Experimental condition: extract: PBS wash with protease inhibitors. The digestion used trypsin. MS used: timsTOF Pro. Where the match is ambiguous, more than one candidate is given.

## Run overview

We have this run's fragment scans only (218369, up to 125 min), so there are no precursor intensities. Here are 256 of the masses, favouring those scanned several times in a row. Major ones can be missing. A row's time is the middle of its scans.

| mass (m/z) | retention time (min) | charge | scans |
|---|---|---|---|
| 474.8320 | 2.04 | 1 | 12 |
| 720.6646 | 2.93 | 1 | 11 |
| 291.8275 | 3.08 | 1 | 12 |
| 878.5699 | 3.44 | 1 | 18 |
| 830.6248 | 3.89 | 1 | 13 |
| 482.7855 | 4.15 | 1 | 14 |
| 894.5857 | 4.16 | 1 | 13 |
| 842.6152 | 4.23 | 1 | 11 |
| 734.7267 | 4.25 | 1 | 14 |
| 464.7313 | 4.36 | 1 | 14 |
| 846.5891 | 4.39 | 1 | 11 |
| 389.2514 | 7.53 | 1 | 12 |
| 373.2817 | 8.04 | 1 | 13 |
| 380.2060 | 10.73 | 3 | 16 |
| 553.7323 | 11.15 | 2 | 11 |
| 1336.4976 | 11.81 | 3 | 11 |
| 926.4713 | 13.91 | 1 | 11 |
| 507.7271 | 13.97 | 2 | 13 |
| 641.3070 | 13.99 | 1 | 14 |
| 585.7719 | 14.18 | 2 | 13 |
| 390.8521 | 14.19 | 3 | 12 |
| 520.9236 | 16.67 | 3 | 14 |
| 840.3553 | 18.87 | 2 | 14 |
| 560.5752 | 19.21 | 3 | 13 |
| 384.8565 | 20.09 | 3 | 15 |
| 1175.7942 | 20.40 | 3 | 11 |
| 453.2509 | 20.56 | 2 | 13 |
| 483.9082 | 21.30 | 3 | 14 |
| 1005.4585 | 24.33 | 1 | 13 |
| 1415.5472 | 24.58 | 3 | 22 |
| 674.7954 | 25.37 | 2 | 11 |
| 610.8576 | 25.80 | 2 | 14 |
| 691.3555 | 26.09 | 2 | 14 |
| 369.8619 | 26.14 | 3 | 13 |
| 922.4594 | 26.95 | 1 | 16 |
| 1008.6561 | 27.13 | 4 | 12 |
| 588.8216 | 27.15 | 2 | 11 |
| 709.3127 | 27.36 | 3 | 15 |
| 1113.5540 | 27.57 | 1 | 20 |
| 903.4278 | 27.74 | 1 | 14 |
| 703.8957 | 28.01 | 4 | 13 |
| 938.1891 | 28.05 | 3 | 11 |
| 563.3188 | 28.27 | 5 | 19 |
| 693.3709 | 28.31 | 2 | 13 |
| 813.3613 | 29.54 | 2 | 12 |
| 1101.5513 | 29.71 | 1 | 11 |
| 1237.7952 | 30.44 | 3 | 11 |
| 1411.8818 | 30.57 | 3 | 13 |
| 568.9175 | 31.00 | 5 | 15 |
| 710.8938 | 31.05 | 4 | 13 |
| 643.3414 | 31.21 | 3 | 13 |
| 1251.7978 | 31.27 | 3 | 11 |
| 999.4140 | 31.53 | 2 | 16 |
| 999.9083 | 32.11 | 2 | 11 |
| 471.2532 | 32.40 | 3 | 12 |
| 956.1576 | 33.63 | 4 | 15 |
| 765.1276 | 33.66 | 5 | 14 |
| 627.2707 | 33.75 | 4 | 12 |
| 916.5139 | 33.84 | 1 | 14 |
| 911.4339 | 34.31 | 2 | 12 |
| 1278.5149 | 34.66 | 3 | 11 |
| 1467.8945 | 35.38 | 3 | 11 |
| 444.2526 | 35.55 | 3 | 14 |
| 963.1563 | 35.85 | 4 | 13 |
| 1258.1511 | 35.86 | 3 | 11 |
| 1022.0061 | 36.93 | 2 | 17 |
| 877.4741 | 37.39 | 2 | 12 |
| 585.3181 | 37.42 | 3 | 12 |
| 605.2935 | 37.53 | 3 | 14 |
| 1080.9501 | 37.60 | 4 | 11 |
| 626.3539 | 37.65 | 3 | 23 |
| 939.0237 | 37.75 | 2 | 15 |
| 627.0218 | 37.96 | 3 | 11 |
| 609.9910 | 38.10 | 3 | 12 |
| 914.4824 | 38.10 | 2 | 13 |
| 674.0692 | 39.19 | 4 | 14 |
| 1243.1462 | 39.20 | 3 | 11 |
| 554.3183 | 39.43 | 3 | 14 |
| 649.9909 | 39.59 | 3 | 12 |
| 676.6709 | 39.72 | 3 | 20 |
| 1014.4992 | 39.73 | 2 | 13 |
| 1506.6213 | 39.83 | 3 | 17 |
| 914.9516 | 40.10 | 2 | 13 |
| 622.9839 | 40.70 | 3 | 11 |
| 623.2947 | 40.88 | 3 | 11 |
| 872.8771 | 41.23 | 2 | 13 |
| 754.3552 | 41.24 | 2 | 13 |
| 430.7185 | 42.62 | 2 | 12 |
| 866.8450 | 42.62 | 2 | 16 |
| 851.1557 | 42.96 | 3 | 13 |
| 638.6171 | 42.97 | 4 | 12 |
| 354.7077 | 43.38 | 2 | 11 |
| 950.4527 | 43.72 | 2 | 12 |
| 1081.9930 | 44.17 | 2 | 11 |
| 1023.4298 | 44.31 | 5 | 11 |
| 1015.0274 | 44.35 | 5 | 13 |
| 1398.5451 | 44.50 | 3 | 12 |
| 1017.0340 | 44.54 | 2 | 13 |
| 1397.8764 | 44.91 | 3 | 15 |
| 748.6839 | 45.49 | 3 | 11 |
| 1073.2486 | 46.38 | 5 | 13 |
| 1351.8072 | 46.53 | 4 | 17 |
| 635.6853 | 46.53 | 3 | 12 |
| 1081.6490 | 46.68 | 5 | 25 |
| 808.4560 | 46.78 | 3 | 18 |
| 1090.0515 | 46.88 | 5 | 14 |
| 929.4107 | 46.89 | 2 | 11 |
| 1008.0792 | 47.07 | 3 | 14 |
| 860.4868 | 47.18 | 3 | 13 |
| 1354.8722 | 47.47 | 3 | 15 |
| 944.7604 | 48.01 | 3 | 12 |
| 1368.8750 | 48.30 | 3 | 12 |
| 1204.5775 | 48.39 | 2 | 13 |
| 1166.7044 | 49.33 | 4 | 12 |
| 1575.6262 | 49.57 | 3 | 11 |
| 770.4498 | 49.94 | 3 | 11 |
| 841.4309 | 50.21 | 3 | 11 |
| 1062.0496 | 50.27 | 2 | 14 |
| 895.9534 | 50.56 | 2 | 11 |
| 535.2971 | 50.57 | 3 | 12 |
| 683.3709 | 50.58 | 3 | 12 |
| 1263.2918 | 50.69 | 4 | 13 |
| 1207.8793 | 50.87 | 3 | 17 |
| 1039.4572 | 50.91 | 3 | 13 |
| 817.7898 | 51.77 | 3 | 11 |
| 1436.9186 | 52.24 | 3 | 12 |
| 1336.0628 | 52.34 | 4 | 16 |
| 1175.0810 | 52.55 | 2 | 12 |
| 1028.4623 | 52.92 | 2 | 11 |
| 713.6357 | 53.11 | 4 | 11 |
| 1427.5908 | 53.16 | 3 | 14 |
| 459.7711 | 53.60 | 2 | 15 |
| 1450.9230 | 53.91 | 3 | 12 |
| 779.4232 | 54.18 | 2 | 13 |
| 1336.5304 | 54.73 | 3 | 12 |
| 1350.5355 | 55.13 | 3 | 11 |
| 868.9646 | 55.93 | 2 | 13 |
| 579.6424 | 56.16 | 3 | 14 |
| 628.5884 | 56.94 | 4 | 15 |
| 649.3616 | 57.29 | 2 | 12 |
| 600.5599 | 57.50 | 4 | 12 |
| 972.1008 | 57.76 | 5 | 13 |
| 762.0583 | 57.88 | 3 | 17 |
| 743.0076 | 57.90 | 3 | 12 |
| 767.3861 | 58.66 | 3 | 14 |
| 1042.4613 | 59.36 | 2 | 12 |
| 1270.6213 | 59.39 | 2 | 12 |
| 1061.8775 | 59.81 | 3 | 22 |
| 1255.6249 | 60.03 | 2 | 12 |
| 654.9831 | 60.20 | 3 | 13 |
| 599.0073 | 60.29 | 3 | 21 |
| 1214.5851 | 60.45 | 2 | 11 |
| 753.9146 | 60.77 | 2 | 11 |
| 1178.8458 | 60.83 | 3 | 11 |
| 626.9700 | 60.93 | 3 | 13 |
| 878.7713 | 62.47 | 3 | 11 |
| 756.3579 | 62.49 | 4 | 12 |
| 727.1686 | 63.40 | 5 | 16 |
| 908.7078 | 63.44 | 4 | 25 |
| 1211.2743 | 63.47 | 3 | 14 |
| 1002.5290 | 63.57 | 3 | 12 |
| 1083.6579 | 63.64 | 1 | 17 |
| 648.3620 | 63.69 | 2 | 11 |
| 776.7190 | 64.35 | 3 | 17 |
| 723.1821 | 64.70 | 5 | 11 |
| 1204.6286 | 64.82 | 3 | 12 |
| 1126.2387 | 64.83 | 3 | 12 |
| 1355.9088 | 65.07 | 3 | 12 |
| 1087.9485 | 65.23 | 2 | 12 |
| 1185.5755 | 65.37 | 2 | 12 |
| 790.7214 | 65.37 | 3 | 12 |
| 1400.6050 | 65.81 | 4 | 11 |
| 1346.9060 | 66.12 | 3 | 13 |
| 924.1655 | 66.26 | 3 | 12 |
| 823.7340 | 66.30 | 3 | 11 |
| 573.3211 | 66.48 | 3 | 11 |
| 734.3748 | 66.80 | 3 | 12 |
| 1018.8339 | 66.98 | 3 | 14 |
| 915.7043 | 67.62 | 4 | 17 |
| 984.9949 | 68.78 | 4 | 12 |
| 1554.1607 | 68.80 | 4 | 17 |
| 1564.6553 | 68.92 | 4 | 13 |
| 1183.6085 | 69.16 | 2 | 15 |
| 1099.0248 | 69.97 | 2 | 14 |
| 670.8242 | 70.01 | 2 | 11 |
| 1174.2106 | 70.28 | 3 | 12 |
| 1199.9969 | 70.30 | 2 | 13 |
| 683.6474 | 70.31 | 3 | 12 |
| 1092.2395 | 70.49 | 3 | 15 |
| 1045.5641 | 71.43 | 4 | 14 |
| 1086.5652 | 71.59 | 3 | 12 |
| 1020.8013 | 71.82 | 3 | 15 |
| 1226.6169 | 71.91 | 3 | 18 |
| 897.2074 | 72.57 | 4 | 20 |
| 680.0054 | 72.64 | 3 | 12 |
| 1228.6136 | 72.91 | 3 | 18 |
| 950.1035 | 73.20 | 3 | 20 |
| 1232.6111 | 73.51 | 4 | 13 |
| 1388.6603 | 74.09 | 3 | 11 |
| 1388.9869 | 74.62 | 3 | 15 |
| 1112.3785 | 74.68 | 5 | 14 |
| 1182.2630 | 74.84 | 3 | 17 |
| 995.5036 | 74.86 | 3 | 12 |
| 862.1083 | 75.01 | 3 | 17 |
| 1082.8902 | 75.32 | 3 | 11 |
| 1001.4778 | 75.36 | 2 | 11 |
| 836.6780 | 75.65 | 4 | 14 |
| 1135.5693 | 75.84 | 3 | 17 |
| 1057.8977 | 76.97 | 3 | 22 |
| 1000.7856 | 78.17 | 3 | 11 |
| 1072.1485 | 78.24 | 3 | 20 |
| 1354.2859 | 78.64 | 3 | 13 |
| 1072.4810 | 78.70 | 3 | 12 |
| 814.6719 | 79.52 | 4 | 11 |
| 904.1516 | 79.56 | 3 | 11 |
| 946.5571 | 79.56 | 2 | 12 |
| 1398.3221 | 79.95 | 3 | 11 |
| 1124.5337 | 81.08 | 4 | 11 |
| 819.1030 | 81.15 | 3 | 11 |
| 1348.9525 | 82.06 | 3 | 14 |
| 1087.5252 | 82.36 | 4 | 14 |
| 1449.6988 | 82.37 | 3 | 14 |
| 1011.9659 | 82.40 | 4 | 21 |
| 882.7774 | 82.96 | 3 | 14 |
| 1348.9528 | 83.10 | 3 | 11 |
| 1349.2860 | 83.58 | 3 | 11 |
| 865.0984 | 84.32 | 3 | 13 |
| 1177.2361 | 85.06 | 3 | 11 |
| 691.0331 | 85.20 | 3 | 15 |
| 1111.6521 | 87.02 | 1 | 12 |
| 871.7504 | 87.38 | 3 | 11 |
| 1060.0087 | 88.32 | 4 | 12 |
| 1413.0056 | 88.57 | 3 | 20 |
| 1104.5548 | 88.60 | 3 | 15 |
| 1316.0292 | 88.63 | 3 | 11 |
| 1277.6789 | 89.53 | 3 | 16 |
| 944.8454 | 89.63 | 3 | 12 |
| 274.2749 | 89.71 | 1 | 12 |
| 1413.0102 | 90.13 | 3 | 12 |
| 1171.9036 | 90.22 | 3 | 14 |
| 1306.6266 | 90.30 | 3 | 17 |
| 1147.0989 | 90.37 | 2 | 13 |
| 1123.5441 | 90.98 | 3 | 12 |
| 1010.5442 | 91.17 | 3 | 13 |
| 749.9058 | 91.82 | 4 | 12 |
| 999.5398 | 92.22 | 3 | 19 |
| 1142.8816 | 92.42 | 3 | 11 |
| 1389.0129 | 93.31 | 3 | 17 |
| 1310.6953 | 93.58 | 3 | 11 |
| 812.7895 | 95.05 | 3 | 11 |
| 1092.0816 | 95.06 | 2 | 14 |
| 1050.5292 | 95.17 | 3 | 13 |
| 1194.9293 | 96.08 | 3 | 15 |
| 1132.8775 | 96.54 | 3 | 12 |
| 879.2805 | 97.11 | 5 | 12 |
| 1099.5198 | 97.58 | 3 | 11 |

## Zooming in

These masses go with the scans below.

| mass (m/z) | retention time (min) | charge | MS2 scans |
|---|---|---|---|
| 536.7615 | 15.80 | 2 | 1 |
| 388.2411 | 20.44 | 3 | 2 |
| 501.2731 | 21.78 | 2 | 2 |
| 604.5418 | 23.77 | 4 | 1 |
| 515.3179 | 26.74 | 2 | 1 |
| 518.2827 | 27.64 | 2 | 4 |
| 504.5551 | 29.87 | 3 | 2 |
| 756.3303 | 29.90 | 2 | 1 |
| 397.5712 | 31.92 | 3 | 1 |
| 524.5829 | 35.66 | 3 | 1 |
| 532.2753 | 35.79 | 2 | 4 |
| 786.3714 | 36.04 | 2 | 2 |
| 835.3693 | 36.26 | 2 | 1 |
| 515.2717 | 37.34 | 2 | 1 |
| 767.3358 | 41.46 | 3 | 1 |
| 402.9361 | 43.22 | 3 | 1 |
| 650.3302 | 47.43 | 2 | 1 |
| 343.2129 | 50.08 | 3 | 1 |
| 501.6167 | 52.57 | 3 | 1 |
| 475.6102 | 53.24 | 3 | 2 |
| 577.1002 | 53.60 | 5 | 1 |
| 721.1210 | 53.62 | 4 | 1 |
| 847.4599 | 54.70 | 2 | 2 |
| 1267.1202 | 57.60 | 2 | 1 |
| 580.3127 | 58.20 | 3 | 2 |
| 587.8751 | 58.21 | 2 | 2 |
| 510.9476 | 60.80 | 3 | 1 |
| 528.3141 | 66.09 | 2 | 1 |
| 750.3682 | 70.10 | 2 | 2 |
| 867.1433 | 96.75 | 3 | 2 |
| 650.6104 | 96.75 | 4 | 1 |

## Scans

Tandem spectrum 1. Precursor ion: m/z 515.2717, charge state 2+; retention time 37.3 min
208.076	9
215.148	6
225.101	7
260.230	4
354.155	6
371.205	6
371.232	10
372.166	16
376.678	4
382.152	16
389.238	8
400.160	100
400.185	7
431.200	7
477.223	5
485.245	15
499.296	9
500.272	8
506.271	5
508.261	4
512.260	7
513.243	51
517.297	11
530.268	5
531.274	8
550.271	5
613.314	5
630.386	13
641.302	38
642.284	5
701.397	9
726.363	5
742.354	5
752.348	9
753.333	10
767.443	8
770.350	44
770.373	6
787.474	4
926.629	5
Annotated peaks: y3 = 389.238; y4 = 517.297; y5 = 630.386; y6 = 767.443; b3 = 400.160; b4 = 513.243; b5 = 641.302; b6 = 770.350; y3-H2O = 371.232; y4-NH3 = 500.272; b3-H2O = 382.152; a3 = 372.166; a6 = 742.354; parent-H2O 2+ = 506.271
Possible peptides:
#1 [+27.9949]-FSHIQEIK 0.85
#2 FS[+27.9949]HIQEIK 0.05

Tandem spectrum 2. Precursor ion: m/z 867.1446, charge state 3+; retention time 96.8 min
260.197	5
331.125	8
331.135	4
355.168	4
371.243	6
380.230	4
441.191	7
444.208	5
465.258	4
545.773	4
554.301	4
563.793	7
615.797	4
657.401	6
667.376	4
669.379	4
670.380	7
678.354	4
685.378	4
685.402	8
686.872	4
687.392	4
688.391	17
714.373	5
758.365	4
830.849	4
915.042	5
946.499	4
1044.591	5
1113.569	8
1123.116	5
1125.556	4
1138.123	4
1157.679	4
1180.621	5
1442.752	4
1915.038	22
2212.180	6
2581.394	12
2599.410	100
Annotated peaks: y2 = 260.197; y6 = 688.391; y9 = 1044.591; y10 = 1157.679; y17 = 1915.038; b6 = 685.378; b13 = 1442.752; y6-H2O = 670.380; b5-H2O = 554.301; b6-H2O = 667.376; parent = 2599.410; NSE internal = 331.125; INSE internal = 444.208
Possible peptides:
#1 KINSELPVDEVFAIVEKAIDELK 0.60
#2 other 0.40

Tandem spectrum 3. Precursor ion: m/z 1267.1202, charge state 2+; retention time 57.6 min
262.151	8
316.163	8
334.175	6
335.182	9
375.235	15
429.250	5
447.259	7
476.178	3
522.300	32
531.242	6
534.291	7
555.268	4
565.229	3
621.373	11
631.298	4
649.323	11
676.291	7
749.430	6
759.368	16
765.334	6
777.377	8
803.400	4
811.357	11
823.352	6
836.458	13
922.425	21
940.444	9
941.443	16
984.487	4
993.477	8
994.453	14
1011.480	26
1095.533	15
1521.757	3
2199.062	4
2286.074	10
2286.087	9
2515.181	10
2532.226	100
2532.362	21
Annotated peaks: y2 = 262.151; y3 = 375.235; y4 = 522.300; y14 = 1521.757; b3 = 334.175; b4 = 447.259; b5 = 534.291; b6 = 649.323; b3-H2O = 316.163; b4-H2O = 429.250; b6-H2O = 631.298
Possible peptides:
#1 FVSISDLYSPTDVGSDSQIFISR 0.90

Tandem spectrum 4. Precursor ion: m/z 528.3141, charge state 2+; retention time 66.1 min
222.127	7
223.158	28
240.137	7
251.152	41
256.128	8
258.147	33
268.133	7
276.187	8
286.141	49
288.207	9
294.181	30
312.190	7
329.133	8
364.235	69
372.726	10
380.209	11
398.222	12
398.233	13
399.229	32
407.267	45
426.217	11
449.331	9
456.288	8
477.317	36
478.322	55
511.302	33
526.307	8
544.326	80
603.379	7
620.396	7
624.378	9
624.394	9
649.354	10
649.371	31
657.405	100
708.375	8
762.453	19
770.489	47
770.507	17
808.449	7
Annotated peaks: y2 = 294.181; y3 = 407.267; y4 = 544.326; y5 = 657.405; y6 = 770.489; b3 = 286.141; b4 = 399.229; b6 = 649.371; b7 = 762.453; b3-H2O = 268.133; b7-H2O 2+ = 372.726; a3 = 258.147; IH-CO internal = 223.158; IH internal = 251.152; IIH internal = 364.235; HLF internal = 398.222; LIIH internal = 477.317; IHLF internal = 511.302
Possible peptides:
#1 [+27.9949]-GSLIIHLFK 0.40
#2 GS[+27.9949]LIIHLFK 0.15
#3 other 0.45

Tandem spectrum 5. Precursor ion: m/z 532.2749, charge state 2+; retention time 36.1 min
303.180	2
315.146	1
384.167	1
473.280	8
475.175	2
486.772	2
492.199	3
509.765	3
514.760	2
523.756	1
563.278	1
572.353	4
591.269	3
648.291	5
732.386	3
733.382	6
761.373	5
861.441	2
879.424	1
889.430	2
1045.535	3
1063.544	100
Annotated peaks: y2 = 303.180; y4 = 473.280; y5 = 572.353; y6 = 732.386; b3 = 492.199; b4 = 591.269; b5 = 648.291; b6 = 761.373; b7 = 889.430; b2-NH3 = 315.146; b3-NH3 = 475.175; a4 = 563.278; a6 = 733.382; a7 = 861.441; parent-NH3 2+ = 523.756; parent = 1063.544
Possible peptides:
#1 [+27.9949]-RFC[+57.0215]VGLQR 0.85
#2 other 0.15

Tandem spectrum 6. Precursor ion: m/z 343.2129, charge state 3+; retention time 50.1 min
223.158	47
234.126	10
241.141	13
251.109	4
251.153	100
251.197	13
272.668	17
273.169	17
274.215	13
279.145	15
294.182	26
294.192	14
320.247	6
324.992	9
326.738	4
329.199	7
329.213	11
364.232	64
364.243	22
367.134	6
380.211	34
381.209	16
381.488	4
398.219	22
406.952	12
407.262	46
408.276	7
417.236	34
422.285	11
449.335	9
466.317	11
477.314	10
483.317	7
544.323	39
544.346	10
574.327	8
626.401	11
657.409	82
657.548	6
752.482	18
Annotated peaks: y2 = 294.182; y3 = 407.262; y4 = 544.323; y4 2+ = 272.668; y5 = 657.409; y5 2+ = 329.213; IIH internal = 364.232; HLF internal = 398.219
Possible peptides:
#1 GSLIIHLFK 0.95

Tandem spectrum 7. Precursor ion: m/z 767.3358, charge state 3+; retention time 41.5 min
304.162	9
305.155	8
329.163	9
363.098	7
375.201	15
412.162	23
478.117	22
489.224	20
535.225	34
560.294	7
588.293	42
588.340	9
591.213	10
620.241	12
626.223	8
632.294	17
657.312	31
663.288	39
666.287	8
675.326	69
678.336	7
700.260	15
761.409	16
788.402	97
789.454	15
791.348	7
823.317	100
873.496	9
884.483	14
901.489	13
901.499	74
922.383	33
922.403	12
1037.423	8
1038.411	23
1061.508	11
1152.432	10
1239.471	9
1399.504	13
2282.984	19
Annotated peaks: y2 = 304.162; y3 = 375.201; y4 = 535.225; y5 = 663.288; y6 = 823.317; y6 2+ = 412.162; y7 = 922.383; y8 = 1037.423; y9 = 1152.432; y10 = 1239.471; y10 2+ = 620.241; y11 = 1399.504; y11 2+ = 700.260; C[+57.0215]SD internal = 363.098
Possible peptides:
#1 RSKMVSVLC[+57.0215]SDDVC[+57.0215]QC[+57.0215]AER 0.90

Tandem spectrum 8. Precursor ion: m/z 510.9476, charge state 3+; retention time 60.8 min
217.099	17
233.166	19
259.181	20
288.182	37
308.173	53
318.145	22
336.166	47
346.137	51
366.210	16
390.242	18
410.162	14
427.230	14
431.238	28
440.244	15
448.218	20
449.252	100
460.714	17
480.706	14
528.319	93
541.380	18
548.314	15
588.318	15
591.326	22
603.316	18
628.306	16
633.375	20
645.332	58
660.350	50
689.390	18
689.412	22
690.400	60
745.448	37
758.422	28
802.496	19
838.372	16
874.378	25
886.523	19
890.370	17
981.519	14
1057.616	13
Annotated peaks: y6 = 588.318; y7 = 645.332; y8 = 758.422; b3 = 336.166; b4 = 449.252; b6 = 660.350; b8 = 886.523; y7-NH3 = 628.306; b4-H2O = 431.238; a3 = 308.173
Possible peptides:
#1 [+27.9949]-HGLIPNLLGEGVGAR 0.35
#2 other 0.65

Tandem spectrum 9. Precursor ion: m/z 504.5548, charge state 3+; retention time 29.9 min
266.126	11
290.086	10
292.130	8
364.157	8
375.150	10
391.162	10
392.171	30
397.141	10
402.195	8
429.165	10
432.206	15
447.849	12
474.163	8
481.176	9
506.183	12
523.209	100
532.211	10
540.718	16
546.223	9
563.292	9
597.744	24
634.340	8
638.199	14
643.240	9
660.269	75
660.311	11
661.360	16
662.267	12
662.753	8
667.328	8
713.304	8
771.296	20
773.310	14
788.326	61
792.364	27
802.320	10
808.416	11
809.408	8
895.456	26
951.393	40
Annotated peaks: y3 = 392.171; y4 = 523.209; y5 = 660.269; y6 = 788.326; y7 = 951.393; y8 2+ = 540.718; y9 2+ = 597.744; y3-NH3 = 375.150; y4-NH3 = 506.183; y5-NH3 = 643.240; y6-NH3 = 771.296; y8-NH3 2+ = 532.211; y10-H2O 2+ = 662.267; y10-NH3 2+ = 662.753; QH internal = 266.126; YQ internal = 292.130; FNE internal = 391.162
Possible peptides:
#1 AVFNEYQHMC[+57.0215]GR 0.99

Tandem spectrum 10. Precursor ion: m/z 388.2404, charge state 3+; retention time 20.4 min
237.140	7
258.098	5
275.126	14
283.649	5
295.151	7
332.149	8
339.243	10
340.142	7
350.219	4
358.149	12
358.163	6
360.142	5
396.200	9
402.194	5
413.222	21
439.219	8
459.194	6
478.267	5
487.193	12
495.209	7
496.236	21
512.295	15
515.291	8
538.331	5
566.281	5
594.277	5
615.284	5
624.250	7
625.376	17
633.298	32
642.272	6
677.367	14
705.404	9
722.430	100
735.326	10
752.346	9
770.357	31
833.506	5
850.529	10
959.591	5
Annotated peaks: y3 = 413.222; y4 = 512.295; y5 = 625.376; y6 = 722.430; y7 = 850.529; b5 = 538.331; y2-NH3 = 295.151; y3-NH3 = 396.200; y6-NH3 = 705.404; y7-NH3 = 833.506
Possible peptides:
#1 VNVKPLVTHR 0.99

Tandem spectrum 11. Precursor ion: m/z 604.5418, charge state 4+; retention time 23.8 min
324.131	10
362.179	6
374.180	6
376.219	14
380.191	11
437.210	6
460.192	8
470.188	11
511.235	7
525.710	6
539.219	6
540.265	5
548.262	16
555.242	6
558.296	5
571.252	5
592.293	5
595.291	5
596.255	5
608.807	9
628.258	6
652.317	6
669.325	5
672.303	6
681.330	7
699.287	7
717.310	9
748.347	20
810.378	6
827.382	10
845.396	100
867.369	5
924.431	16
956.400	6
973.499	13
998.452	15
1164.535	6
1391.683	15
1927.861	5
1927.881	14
Annotated peaks: y4 = 376.219; y6 = 548.262; y8 = 748.347; y9 = 845.396; y10 = 973.499; y12 2+ = 558.296; y9-H2O = 827.382; HGE internal = 324.131; PAEGD internal = 470.188
Possible peptides:
#1 LM[+15.9949]E[+14.0157]LHGEGGSTSAAAKPAEGDTGAK 0.15
#2 LM[+15.9949]ELHGE[+14.0157]GGSTSAAAKPAEGDTGAK 0.15
#3 other 0.70

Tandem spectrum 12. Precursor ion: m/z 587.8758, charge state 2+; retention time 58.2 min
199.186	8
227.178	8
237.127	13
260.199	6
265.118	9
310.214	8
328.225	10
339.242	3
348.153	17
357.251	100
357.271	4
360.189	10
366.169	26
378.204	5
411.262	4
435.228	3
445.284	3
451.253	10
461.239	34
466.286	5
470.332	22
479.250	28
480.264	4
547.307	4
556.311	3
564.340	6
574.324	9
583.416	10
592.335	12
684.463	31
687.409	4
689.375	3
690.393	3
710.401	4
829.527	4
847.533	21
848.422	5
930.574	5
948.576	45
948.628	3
Annotated peaks: y2 = 260.199; y3 = 357.251; y4 = 470.332; y5 = 583.416; y6 = 684.463; y7 = 847.533; y8 = 948.576; b2 = 227.178; b3 = 328.225; b5 = 592.335; y3-H2O = 339.242; y7-H2O = 829.527; y8-H2O = 930.574; y8-NH3 2+ = 466.286; b3-H2O = 310.214; b5-H2O = 574.324; b6-H2O = 687.409; a5 = 564.340; TY internal = 265.118; ITY-H2O internal = 360.189; TYT internal = 366.169; ITY internal = 378.204; ITYT internal = 479.250
Possible peptides:
#1 LITYTIIPLK 0.99

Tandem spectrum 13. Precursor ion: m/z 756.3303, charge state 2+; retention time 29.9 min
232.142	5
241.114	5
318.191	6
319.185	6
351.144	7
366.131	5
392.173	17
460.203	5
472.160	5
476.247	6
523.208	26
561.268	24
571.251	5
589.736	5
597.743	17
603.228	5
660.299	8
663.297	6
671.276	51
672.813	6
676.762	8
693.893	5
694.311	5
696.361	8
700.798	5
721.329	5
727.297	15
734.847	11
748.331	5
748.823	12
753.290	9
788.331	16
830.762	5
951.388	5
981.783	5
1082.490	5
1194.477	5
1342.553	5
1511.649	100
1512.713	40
The same neutral mass as scan 9, at another charge and at about the same time. Recurring here: scan 9's y3, y4, y6, y7 and y9 2+.
Annotated peaks: y2 = 232.142; y3 = 392.173; y4 = 523.208; y6 = 788.331; y7 = 951.388; y9 = 1194.477; y9 2+ = 597.743; y10 2+ = 671.276; b5 = 561.268; parent = 1511.649
Possible peptides:
#1 AVFNEYQHMC[+57.0215]GR 0.99

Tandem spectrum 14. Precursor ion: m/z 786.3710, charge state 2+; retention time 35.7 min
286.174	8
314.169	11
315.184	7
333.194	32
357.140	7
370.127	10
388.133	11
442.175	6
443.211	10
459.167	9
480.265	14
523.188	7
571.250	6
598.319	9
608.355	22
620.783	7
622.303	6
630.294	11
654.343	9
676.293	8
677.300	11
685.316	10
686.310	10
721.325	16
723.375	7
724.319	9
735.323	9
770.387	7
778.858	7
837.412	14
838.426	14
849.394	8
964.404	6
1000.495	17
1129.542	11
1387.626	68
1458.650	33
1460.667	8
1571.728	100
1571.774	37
Annotated peaks: y2 = 333.194; y3 = 480.265; y4 = 608.355; y5 = 723.375; y6 = 837.412; y7 = 1000.495; y8 = 1129.542; y10 = 1387.626; y11 = 1458.650; b3 = 314.169; b4 = 443.211; b6 = 735.323; b8 = 964.404; y2-H2O = 315.184; y9-H2O 2+ = 620.783; y10-H2O 2+ = 685.316; y11-NH3 2+ = 721.325; a3 = 286.174
Possible peptides:
#1 IAEEQ[+0.9840]YNDKFWK 0.95

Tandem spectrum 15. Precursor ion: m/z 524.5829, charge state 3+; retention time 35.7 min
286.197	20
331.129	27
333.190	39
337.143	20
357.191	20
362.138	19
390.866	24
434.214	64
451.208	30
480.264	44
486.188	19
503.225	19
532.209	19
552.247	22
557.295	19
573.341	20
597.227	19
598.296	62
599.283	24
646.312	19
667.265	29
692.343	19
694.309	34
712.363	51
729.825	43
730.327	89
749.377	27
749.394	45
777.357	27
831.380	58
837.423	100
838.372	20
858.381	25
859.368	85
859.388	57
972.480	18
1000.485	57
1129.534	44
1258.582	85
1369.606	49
Same neutral mass as scan 14, at another charge and at about the same time. The peaks in common include that scan's y2, y3, y6, y7 and y8.
Annotated peaks: y2 = 333.190; y3 = 480.264; y6 = 837.423; y7 = 1000.485; y8 = 1129.534; y9 = 1258.582; y10 2+ = 694.309; y11 2+ = 729.825; y10-H2O = 1369.606
Possible peptides:
#1 IAEEQ[+0.9840]YNDKFWK 0.98

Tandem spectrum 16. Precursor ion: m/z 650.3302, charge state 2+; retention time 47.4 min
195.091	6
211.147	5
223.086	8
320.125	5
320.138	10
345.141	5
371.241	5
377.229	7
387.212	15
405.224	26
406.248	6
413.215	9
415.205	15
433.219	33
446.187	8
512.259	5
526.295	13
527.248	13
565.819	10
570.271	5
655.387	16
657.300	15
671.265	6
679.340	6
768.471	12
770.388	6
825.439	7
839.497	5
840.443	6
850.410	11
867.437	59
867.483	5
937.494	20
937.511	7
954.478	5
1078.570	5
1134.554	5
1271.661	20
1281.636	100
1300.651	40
Annotated peaks: y4 = 570.271; y5 = 657.300; y6 = 770.388; y7 = 867.437; b2 = 223.086; b3 = 320.138; b4 = 433.219; y7-NH3 = 850.410; b4-H2O = 415.205; b5-H2O = 512.259; a2 = 195.091; a4 = 405.224
Possible peptides:
#1 [+27.9949]-HGPIPLSTYMR 0.80
#2 other 0.20

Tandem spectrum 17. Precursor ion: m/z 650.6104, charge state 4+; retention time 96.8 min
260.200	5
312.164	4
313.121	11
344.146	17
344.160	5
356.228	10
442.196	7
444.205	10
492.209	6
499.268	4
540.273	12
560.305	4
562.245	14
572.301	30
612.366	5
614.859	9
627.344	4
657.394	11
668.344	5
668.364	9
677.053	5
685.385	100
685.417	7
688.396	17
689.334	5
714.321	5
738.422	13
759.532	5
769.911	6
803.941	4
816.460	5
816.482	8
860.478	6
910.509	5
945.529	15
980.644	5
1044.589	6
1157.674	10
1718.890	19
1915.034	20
Annotated peaks: y7 = 816.482; y8 = 945.529; y9 = 1044.589; y10 = 1157.674; y11 2+ = 614.859; y17 = 1915.034; b3 = 356.228; b5 = 572.301; b6 = 685.385; b6-NH3 = 668.364; b14-NH3 2+ = 769.911; a6 = 657.394; VDE internal = 344.146; INSE internal = 444.205
Possible peptides:
#1 KINSELPVDEVFAIVEKAIDELK 0.99

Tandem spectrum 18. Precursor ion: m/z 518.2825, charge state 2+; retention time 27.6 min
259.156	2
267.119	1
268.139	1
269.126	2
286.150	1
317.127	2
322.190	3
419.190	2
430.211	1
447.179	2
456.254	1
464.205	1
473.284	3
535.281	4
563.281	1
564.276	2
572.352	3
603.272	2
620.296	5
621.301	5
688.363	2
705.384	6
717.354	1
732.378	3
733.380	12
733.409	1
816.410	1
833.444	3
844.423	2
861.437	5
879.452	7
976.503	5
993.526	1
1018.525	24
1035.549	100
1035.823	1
Relative to scan 5, the neutral mass is about 27.98 Da lighter. Shared peaks include scan 5's y4, y5 and y6. Shifted by that mass: that scan's b3 to 464.205, b4 to 563.281, b5 to 620.296, b6 to 733.380, b7 to 861.437.
Annotated peaks: y4 = 473.284; y5 = 572.352; y6 = 732.378; y7 = 879.452; b3 = 464.205; b4 = 563.281; b5 = 620.296; b6 = 733.380; b7 = 861.437; y2-NH3 = 286.150; y4-NH3 = 456.254; b3-NH3 = 447.179; b5-NH3 = 603.272; b7-NH3 = 844.423; a4 = 535.281; a6 = 705.384; a7 = 833.444; parent = 1035.549; C[+57.0215]VG internal = 317.127; C[+57.0215]VGL internal = 430.211
Possible peptides:
#1 RFC[+57.0215]VGLQR 0.99

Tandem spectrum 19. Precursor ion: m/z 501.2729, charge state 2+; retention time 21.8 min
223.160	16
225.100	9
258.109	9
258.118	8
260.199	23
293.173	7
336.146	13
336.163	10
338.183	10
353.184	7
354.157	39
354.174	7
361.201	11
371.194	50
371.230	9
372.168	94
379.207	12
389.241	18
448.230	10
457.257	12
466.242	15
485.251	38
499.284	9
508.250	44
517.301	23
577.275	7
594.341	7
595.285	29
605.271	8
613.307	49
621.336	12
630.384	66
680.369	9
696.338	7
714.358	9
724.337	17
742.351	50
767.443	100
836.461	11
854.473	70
Compared with scan 1, the neutral mass is about 28.00 Da lighter. Recurring here: that scan's y3, y4, y5 and y6. Moved by the same mass: scan 1's b3 to 372.168, b4 to 485.251, b5 to 613.307, b6 to 742.351.
Annotated peaks: y2 = 260.199; y3 = 389.241; y4 = 517.301; y5 = 630.384; y6 = 767.443; y7 = 854.473; b3 = 372.168; b4 = 485.251; b5 = 613.307; b6 = 742.351; y3-H2O = 371.230; y4-H2O = 499.284; y7-H2O = 836.461; b3-H2O = 354.157; b6-H2O = 724.337; a4 = 457.257; a6 = 714.358; SH internal = 225.100; QE internal = 258.109; SHI internal = 338.183; IQE-H2O internal = 353.184; IQE internal = 371.194; HIQ internal = 379.207; SHIQ internal = 466.242; HIQE internal = 508.250
Possible peptides:
#1 FSHIQEIK 0.99

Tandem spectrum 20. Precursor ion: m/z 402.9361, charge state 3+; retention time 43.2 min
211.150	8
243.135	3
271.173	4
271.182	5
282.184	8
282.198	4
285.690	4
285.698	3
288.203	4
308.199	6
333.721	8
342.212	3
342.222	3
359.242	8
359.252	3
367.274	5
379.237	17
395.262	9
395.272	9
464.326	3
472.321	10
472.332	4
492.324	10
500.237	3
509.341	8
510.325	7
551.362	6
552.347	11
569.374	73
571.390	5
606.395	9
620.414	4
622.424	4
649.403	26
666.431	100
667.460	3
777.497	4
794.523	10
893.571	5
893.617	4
Annotated peaks: y2 = 288.203; y3 = 359.242; y4 = 472.321; y5 = 569.374; y6 = 666.431; y6 2+ = 333.721; y7 = 794.523; y2-NH3 = 271.173; y3-NH3 = 342.212; y5-NH3 = 552.347; y6-NH3 = 649.403; y7-NH3 = 777.497; b4-H2O = 395.262; b6-H2O = 620.414; PPL internal = 308.199; PPLA internal = 379.237
Possible peptides:
#1 TVIVKPPLALR 0.99

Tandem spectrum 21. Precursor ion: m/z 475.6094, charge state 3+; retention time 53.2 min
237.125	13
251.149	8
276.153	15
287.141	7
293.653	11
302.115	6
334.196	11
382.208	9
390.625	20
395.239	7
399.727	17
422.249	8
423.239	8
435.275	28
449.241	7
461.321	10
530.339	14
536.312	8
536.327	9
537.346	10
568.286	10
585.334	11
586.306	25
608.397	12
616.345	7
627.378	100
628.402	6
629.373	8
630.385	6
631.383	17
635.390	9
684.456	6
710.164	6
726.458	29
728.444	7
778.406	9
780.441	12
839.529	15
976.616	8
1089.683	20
Annotated peaks: y4 = 530.339; y5 = 627.378; y6 = 726.458; y7 = 839.529; y9 = 1089.683; y11 2+ = 631.383; b4 = 449.241; b5 = 586.306; b5 2+ = 293.653; b7 2+ = 399.727; y9-H2O 2+ = 536.327; b5-H2O = 568.286; b7-H2O = 780.441; a2 = 237.125; LH internal = 251.149; TALH internal = 423.239; ALHL internal = 435.275
Possible peptides:
#1 YTALHLVPLIER 0.99

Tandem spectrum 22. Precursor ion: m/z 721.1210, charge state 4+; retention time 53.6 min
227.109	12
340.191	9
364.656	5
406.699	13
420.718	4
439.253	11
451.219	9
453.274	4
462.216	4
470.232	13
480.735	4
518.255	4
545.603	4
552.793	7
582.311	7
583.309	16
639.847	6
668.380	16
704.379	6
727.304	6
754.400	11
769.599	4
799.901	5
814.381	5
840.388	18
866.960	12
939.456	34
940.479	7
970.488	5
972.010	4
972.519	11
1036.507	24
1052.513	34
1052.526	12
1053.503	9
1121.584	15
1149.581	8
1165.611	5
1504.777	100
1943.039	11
Annotated peaks: y5 = 668.380; y7 2+ = 420.718; y9 = 1052.513; y10 = 1165.611; y10 2+ = 583.309; y11 2+ = 639.847; y12 2+ = 704.379; y13 = 1504.777; y15 2+ = 866.960; y17 = 1943.039; y17 2+ = 972.010; b6 = 727.304; b7 = 840.388; b8 = 939.456; b8 2+ = 470.232; b9 = 1036.507; b10 = 1149.581; y9-NH3 2+ = 518.255; PIVE internal = 439.253; PEIL internal = 453.274
Possible peptides:
#1 IC[+57.0215]QMHGIVPIVEPEILPDGDHDLKR 0.99

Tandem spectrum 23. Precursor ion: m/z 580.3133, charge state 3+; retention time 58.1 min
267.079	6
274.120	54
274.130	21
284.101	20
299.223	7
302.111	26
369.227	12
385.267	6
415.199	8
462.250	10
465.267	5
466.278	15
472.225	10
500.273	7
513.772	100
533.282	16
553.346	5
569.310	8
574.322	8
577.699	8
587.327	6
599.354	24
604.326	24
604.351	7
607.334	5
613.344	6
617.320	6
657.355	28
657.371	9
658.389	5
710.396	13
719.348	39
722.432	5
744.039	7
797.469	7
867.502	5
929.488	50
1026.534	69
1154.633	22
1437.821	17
Annotated peaks: nothing assigned
Possible peptides: none found

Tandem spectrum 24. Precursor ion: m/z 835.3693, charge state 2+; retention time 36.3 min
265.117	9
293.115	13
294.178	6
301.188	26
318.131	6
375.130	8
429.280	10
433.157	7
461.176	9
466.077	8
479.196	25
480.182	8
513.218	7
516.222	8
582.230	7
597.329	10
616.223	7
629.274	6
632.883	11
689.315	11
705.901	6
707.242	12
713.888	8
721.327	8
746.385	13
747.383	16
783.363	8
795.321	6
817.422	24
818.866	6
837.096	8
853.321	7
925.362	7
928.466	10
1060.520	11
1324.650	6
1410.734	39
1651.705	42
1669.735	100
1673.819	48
Annotated peaks: y3 = 301.188; y4 = 429.280; y7 = 746.385; y8 = 817.422; y10 = 1060.520; y12 2+ = 689.315; b2 = 293.115; b3 = 479.196; b6 = 853.321; y9-NH3 = 928.466; b3-H2O = 461.176; b5-H2O = 707.242; a2 = 265.117; parent = 1669.735; WMD internal = 433.157
Possible peptides:
#1 EYWMDQAGEMKPGK 0.99

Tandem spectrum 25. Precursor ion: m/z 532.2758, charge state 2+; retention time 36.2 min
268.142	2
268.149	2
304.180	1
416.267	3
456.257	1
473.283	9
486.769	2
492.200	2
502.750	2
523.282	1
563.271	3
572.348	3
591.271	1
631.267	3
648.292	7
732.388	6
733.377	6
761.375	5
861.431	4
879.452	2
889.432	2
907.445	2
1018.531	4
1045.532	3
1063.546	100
Same precursor as scan 5 and at about the same time. Recurring here: scan 5's b3, b4, b5, b6, b7, y4, y5 and y6.
Annotated peaks: y3 = 416.267; y4 = 473.283; y5 = 572.348; y6 = 732.388; y7 = 879.452; b3 = 492.200; b4 = 591.271; b5 = 648.292; b6 = 761.375; b7 = 889.432; y4-NH3 = 456.257; b5-NH3 = 631.267; a2 = 304.180; a6 = 733.377; parent = 1063.546
Possible peptides:
#1 [+27.9949]-RFC[+57.0215]VGLQR 0.85
#2 other 0.15

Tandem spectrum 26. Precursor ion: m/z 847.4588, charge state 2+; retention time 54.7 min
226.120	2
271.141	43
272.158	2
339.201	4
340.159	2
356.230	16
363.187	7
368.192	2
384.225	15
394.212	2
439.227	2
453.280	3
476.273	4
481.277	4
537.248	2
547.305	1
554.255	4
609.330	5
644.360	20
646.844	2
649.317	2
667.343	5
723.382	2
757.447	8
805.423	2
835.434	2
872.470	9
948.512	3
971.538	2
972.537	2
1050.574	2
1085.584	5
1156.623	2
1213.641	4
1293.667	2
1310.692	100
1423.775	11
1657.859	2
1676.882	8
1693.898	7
Annotated peaks: y4 = 476.273; y5 = 547.305; y6 = 644.360; y7 = 757.447; y8 = 872.470; y9 = 971.538; y10 = 1085.584; y11 = 1156.623; y12 = 1213.641; y13 = 1310.692; y14 = 1423.775; b3 = 271.141; b4 = 384.225; b5 = 481.277; b7 = 609.330; b8 = 723.382; y2-H2O = 272.158; y13-NH3 = 1293.667; y13-H2O 2+ = 646.844; b9-NH3 = 805.423; a4 = 356.230; a5 = 453.280; PGA internal = 226.120; LPGA internal = 339.201; PGAN internal = 340.159; PGANV internal = 439.227; PGANVD internal = 554.255
Possible peptides:
#1 GVNLPGANVDLPAVSE[+14.0157]K 0.70
#2 other 0.30

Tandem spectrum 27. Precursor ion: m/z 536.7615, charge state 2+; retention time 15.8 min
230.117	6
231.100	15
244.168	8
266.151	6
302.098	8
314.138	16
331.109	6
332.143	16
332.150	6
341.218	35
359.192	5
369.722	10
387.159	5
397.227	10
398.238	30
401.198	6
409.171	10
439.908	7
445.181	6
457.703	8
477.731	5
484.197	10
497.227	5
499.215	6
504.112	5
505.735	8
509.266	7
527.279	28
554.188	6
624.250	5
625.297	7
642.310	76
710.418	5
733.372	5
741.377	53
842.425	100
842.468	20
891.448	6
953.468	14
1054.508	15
Annotated peaks: y2 = 244.168; y3 = 341.218; y4 = 398.238; y5 = 527.279; y6 = 642.310; y7 = 741.377; y8 = 842.425; b2 = 231.100; b3 = 332.143; y5-H2O = 509.266; y9-H2O = 953.468; y9-NH3 2+ = 477.731; b3-H2O = 314.138; DEG internal = 302.098
Possible peptides:
#1 TETVDEGPPK 0.99

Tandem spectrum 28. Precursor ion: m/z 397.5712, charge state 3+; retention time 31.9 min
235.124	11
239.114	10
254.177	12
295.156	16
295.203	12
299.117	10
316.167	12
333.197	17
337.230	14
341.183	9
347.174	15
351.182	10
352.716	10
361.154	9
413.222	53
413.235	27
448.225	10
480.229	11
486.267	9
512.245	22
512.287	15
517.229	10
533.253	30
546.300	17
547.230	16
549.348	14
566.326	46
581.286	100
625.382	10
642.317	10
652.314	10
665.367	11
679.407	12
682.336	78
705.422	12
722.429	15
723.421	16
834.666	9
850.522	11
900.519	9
Relative to scan 10, the neutral mass is about 27.99 Da heavier. Shared peaks include that scan's y3, y4, y5, y6 and y7. Moved by the same mass: that scan's b5 to 566.326.
Annotated peaks: y3 = 413.222; y4 = 512.287; y5 = 625.382; y6 = 722.429; y7 = 850.522; b3 = 341.183; b5 = 566.326; b6 = 679.407; y2-NH3 = 295.156; y6-H2O 2+ = 352.716
Possible peptides:
#1 [+27.9949]-VNVKPLVTHR 0.85
#2 other 0.15

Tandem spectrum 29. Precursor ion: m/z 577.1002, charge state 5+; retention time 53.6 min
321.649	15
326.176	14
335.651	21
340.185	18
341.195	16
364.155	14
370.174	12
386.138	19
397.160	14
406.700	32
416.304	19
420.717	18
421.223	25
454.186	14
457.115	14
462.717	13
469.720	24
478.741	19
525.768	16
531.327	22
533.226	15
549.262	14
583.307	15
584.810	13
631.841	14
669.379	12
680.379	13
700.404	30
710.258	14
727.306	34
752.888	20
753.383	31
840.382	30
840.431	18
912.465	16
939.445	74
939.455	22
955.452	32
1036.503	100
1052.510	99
Same neutral mass as scan 22, in a different charge state and at about the same time. Shared peaks include that scan's b6, b7, b8, b9, y7 2+, y9 and y10 2+.
Annotated peaks: y3 = 416.304; y4 = 531.327; y7 = 840.431; y7 2+ = 420.717; y8 = 955.452; y9 = 1052.510; y10 2+ = 583.307; y13 2+ = 752.888; b4 = 533.226; b6 = 727.306; b6 2+ = 364.155; b7 = 840.382; b8 = 939.455; b9 = 1036.503; y5-NH3 2+ = 326.176; y8-NH3 2+ = 469.720; PEI internal = 340.185; QMHG internal = 454.186; y13 2+ iso1 = 753.383
Possible peptides:
#1 IC[+57.0215]QMHGIVPIVEPEILPDGDHDLKR 0.99

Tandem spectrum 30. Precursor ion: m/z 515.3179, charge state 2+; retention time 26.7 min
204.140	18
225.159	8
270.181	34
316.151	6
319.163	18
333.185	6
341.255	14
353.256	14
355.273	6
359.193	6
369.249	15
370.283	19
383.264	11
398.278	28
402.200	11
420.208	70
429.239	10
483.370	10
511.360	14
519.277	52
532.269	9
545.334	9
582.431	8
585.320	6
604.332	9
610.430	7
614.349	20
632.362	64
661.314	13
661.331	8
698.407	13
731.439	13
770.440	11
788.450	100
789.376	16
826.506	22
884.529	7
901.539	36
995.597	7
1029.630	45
Annotated peaks: y3 = 319.163; y4 = 420.208; y5 = 519.277; y6 = 632.362; y7 = 731.439; y8 = 788.450; y9 = 901.539; b4 = 398.278; b5 = 511.360; b6 = 610.430; b8 = 826.506; y4-H2O = 402.200; y6-H2O = 614.349; y8-H2O = 770.440; b2-NH3 = 225.159; a4 = 370.283; a5 = 483.370; a6 = 582.431; parent = 1029.630; IGV internal = 270.181; VTD internal = 316.151; GVLV internal = 369.249; IGVL internal = 383.264
Possible peptides:
#1 KIGVLVTDGK 0.99

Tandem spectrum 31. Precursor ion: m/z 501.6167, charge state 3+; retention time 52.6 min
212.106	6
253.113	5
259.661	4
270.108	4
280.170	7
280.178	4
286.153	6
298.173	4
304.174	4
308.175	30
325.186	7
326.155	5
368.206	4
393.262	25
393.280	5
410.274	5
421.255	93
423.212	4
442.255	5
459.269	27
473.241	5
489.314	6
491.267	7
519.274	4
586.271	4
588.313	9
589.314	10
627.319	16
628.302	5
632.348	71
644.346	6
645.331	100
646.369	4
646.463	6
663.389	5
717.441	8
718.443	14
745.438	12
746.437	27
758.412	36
Annotated peaks: y5 = 459.269; y6 = 588.313; y7 = 645.331; y8 = 758.412; b3 = 308.175; b4 = 421.255; b5 2+ = 259.661; b6 = 632.348; b7 = 745.438; y3-NH3 = 286.153; y7-H2O = 627.319; y7-NH3 = 628.302; y13-NH3 2+ = 646.369; a3 = 280.178; a4 = 393.262; a7 = 717.441; PN internal = 212.106; IPN internal = 325.186
Possible peptides:
#1 HGLIPNLLGEGVGAR 0.99

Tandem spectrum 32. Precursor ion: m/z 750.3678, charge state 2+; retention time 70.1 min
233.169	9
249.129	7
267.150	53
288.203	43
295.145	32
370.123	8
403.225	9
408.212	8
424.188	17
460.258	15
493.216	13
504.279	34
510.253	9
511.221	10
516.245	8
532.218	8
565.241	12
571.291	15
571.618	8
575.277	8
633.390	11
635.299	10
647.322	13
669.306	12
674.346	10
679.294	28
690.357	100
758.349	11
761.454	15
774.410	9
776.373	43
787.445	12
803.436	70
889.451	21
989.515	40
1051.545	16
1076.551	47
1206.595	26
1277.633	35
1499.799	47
Annotated peaks: y2 = 288.203; y3 = 403.225; y4 = 504.279; y5 = 690.357; y6 = 803.436; y7 = 989.515; y8 = 1076.551; b2 = 295.145; b3 = 424.188; b4 = 511.221; b4-H2O = 493.216; b5-H2O = 679.294; a2 = 267.150; ESWL internal = 516.245
Possible peptides:
#1 FFESWLWTDIR 0.99

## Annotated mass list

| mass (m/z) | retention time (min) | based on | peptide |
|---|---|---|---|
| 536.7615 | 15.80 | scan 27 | TETVDEGPPK |
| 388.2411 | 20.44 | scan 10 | VNVKPLVTHR |
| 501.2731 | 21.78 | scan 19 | FSHIQEIK |
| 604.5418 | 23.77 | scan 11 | LM[+15.9949]E[+14.0157]LHGEGGSTSAAAKPAEGDTGAK (only a guess) |
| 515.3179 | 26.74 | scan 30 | KIGVLVTDGK |
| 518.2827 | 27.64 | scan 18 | RFC[+57.0215]VGLQR |
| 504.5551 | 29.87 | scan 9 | AVFNEYQHMC[+57.0215]GR |
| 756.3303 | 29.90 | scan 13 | AVFNEYQHMC[+57.0215]GR |
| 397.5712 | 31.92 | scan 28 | [+27.9949]-VNVKPLVTHR |
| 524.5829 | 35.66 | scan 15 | IAEEQ[+0.9840]YNDKFWK |
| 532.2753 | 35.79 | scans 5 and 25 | [+27.9949]-RFC[+57.0215]VGLQR |
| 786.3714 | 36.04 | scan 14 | IAEEQ[+0.9840]YNDKFWK |
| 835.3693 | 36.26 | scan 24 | EYWMDQAGEMKPGK |
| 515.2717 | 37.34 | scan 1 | [+27.9949]-FSHIQEIK (site uncertain) |
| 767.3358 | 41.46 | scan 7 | RSKMVSVLC[+57.0215]SDDVC[+57.0215]QC[+57.0215]AER |
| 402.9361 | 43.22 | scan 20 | TVIVKPPLALR |
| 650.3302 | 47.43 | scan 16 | [+27.9949]-HGPIPLSTYMR (uncertain) |
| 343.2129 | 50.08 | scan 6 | GSLIIHLFK |
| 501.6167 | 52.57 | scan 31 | HGLIPNLLGEGVGAR |
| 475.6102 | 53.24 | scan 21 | YTALHLVPLIER |
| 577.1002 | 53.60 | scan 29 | IC[+57.0215]QMHGIVPIVEPEILPDGDHDLKR |
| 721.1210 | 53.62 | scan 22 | IC[+57.0215]QMHGIVPIVEPEILPDGDHDLKR |
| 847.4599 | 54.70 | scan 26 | GVNLPGANVDLPAVSE[+14.0157]K (uncertain) |
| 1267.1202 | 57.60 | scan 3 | FVSISDLYSPTDVGSDSQIFISR |
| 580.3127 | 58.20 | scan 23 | unassigned |
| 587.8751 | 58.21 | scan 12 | LITYTIIPLK |
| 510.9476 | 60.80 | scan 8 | [+27.9949]-HGLIPNLLGEGVGAR (only a guess) |
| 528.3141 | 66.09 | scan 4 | [+27.9949]-GSLIIHLFK (only a guess) |
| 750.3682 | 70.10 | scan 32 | FFESWLWTDIR |
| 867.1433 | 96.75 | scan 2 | KINSELPVDEVFAIVEKAIDELK (uncertain) |
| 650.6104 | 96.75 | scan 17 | KINSELPVDEVFAIVEKAIDELK |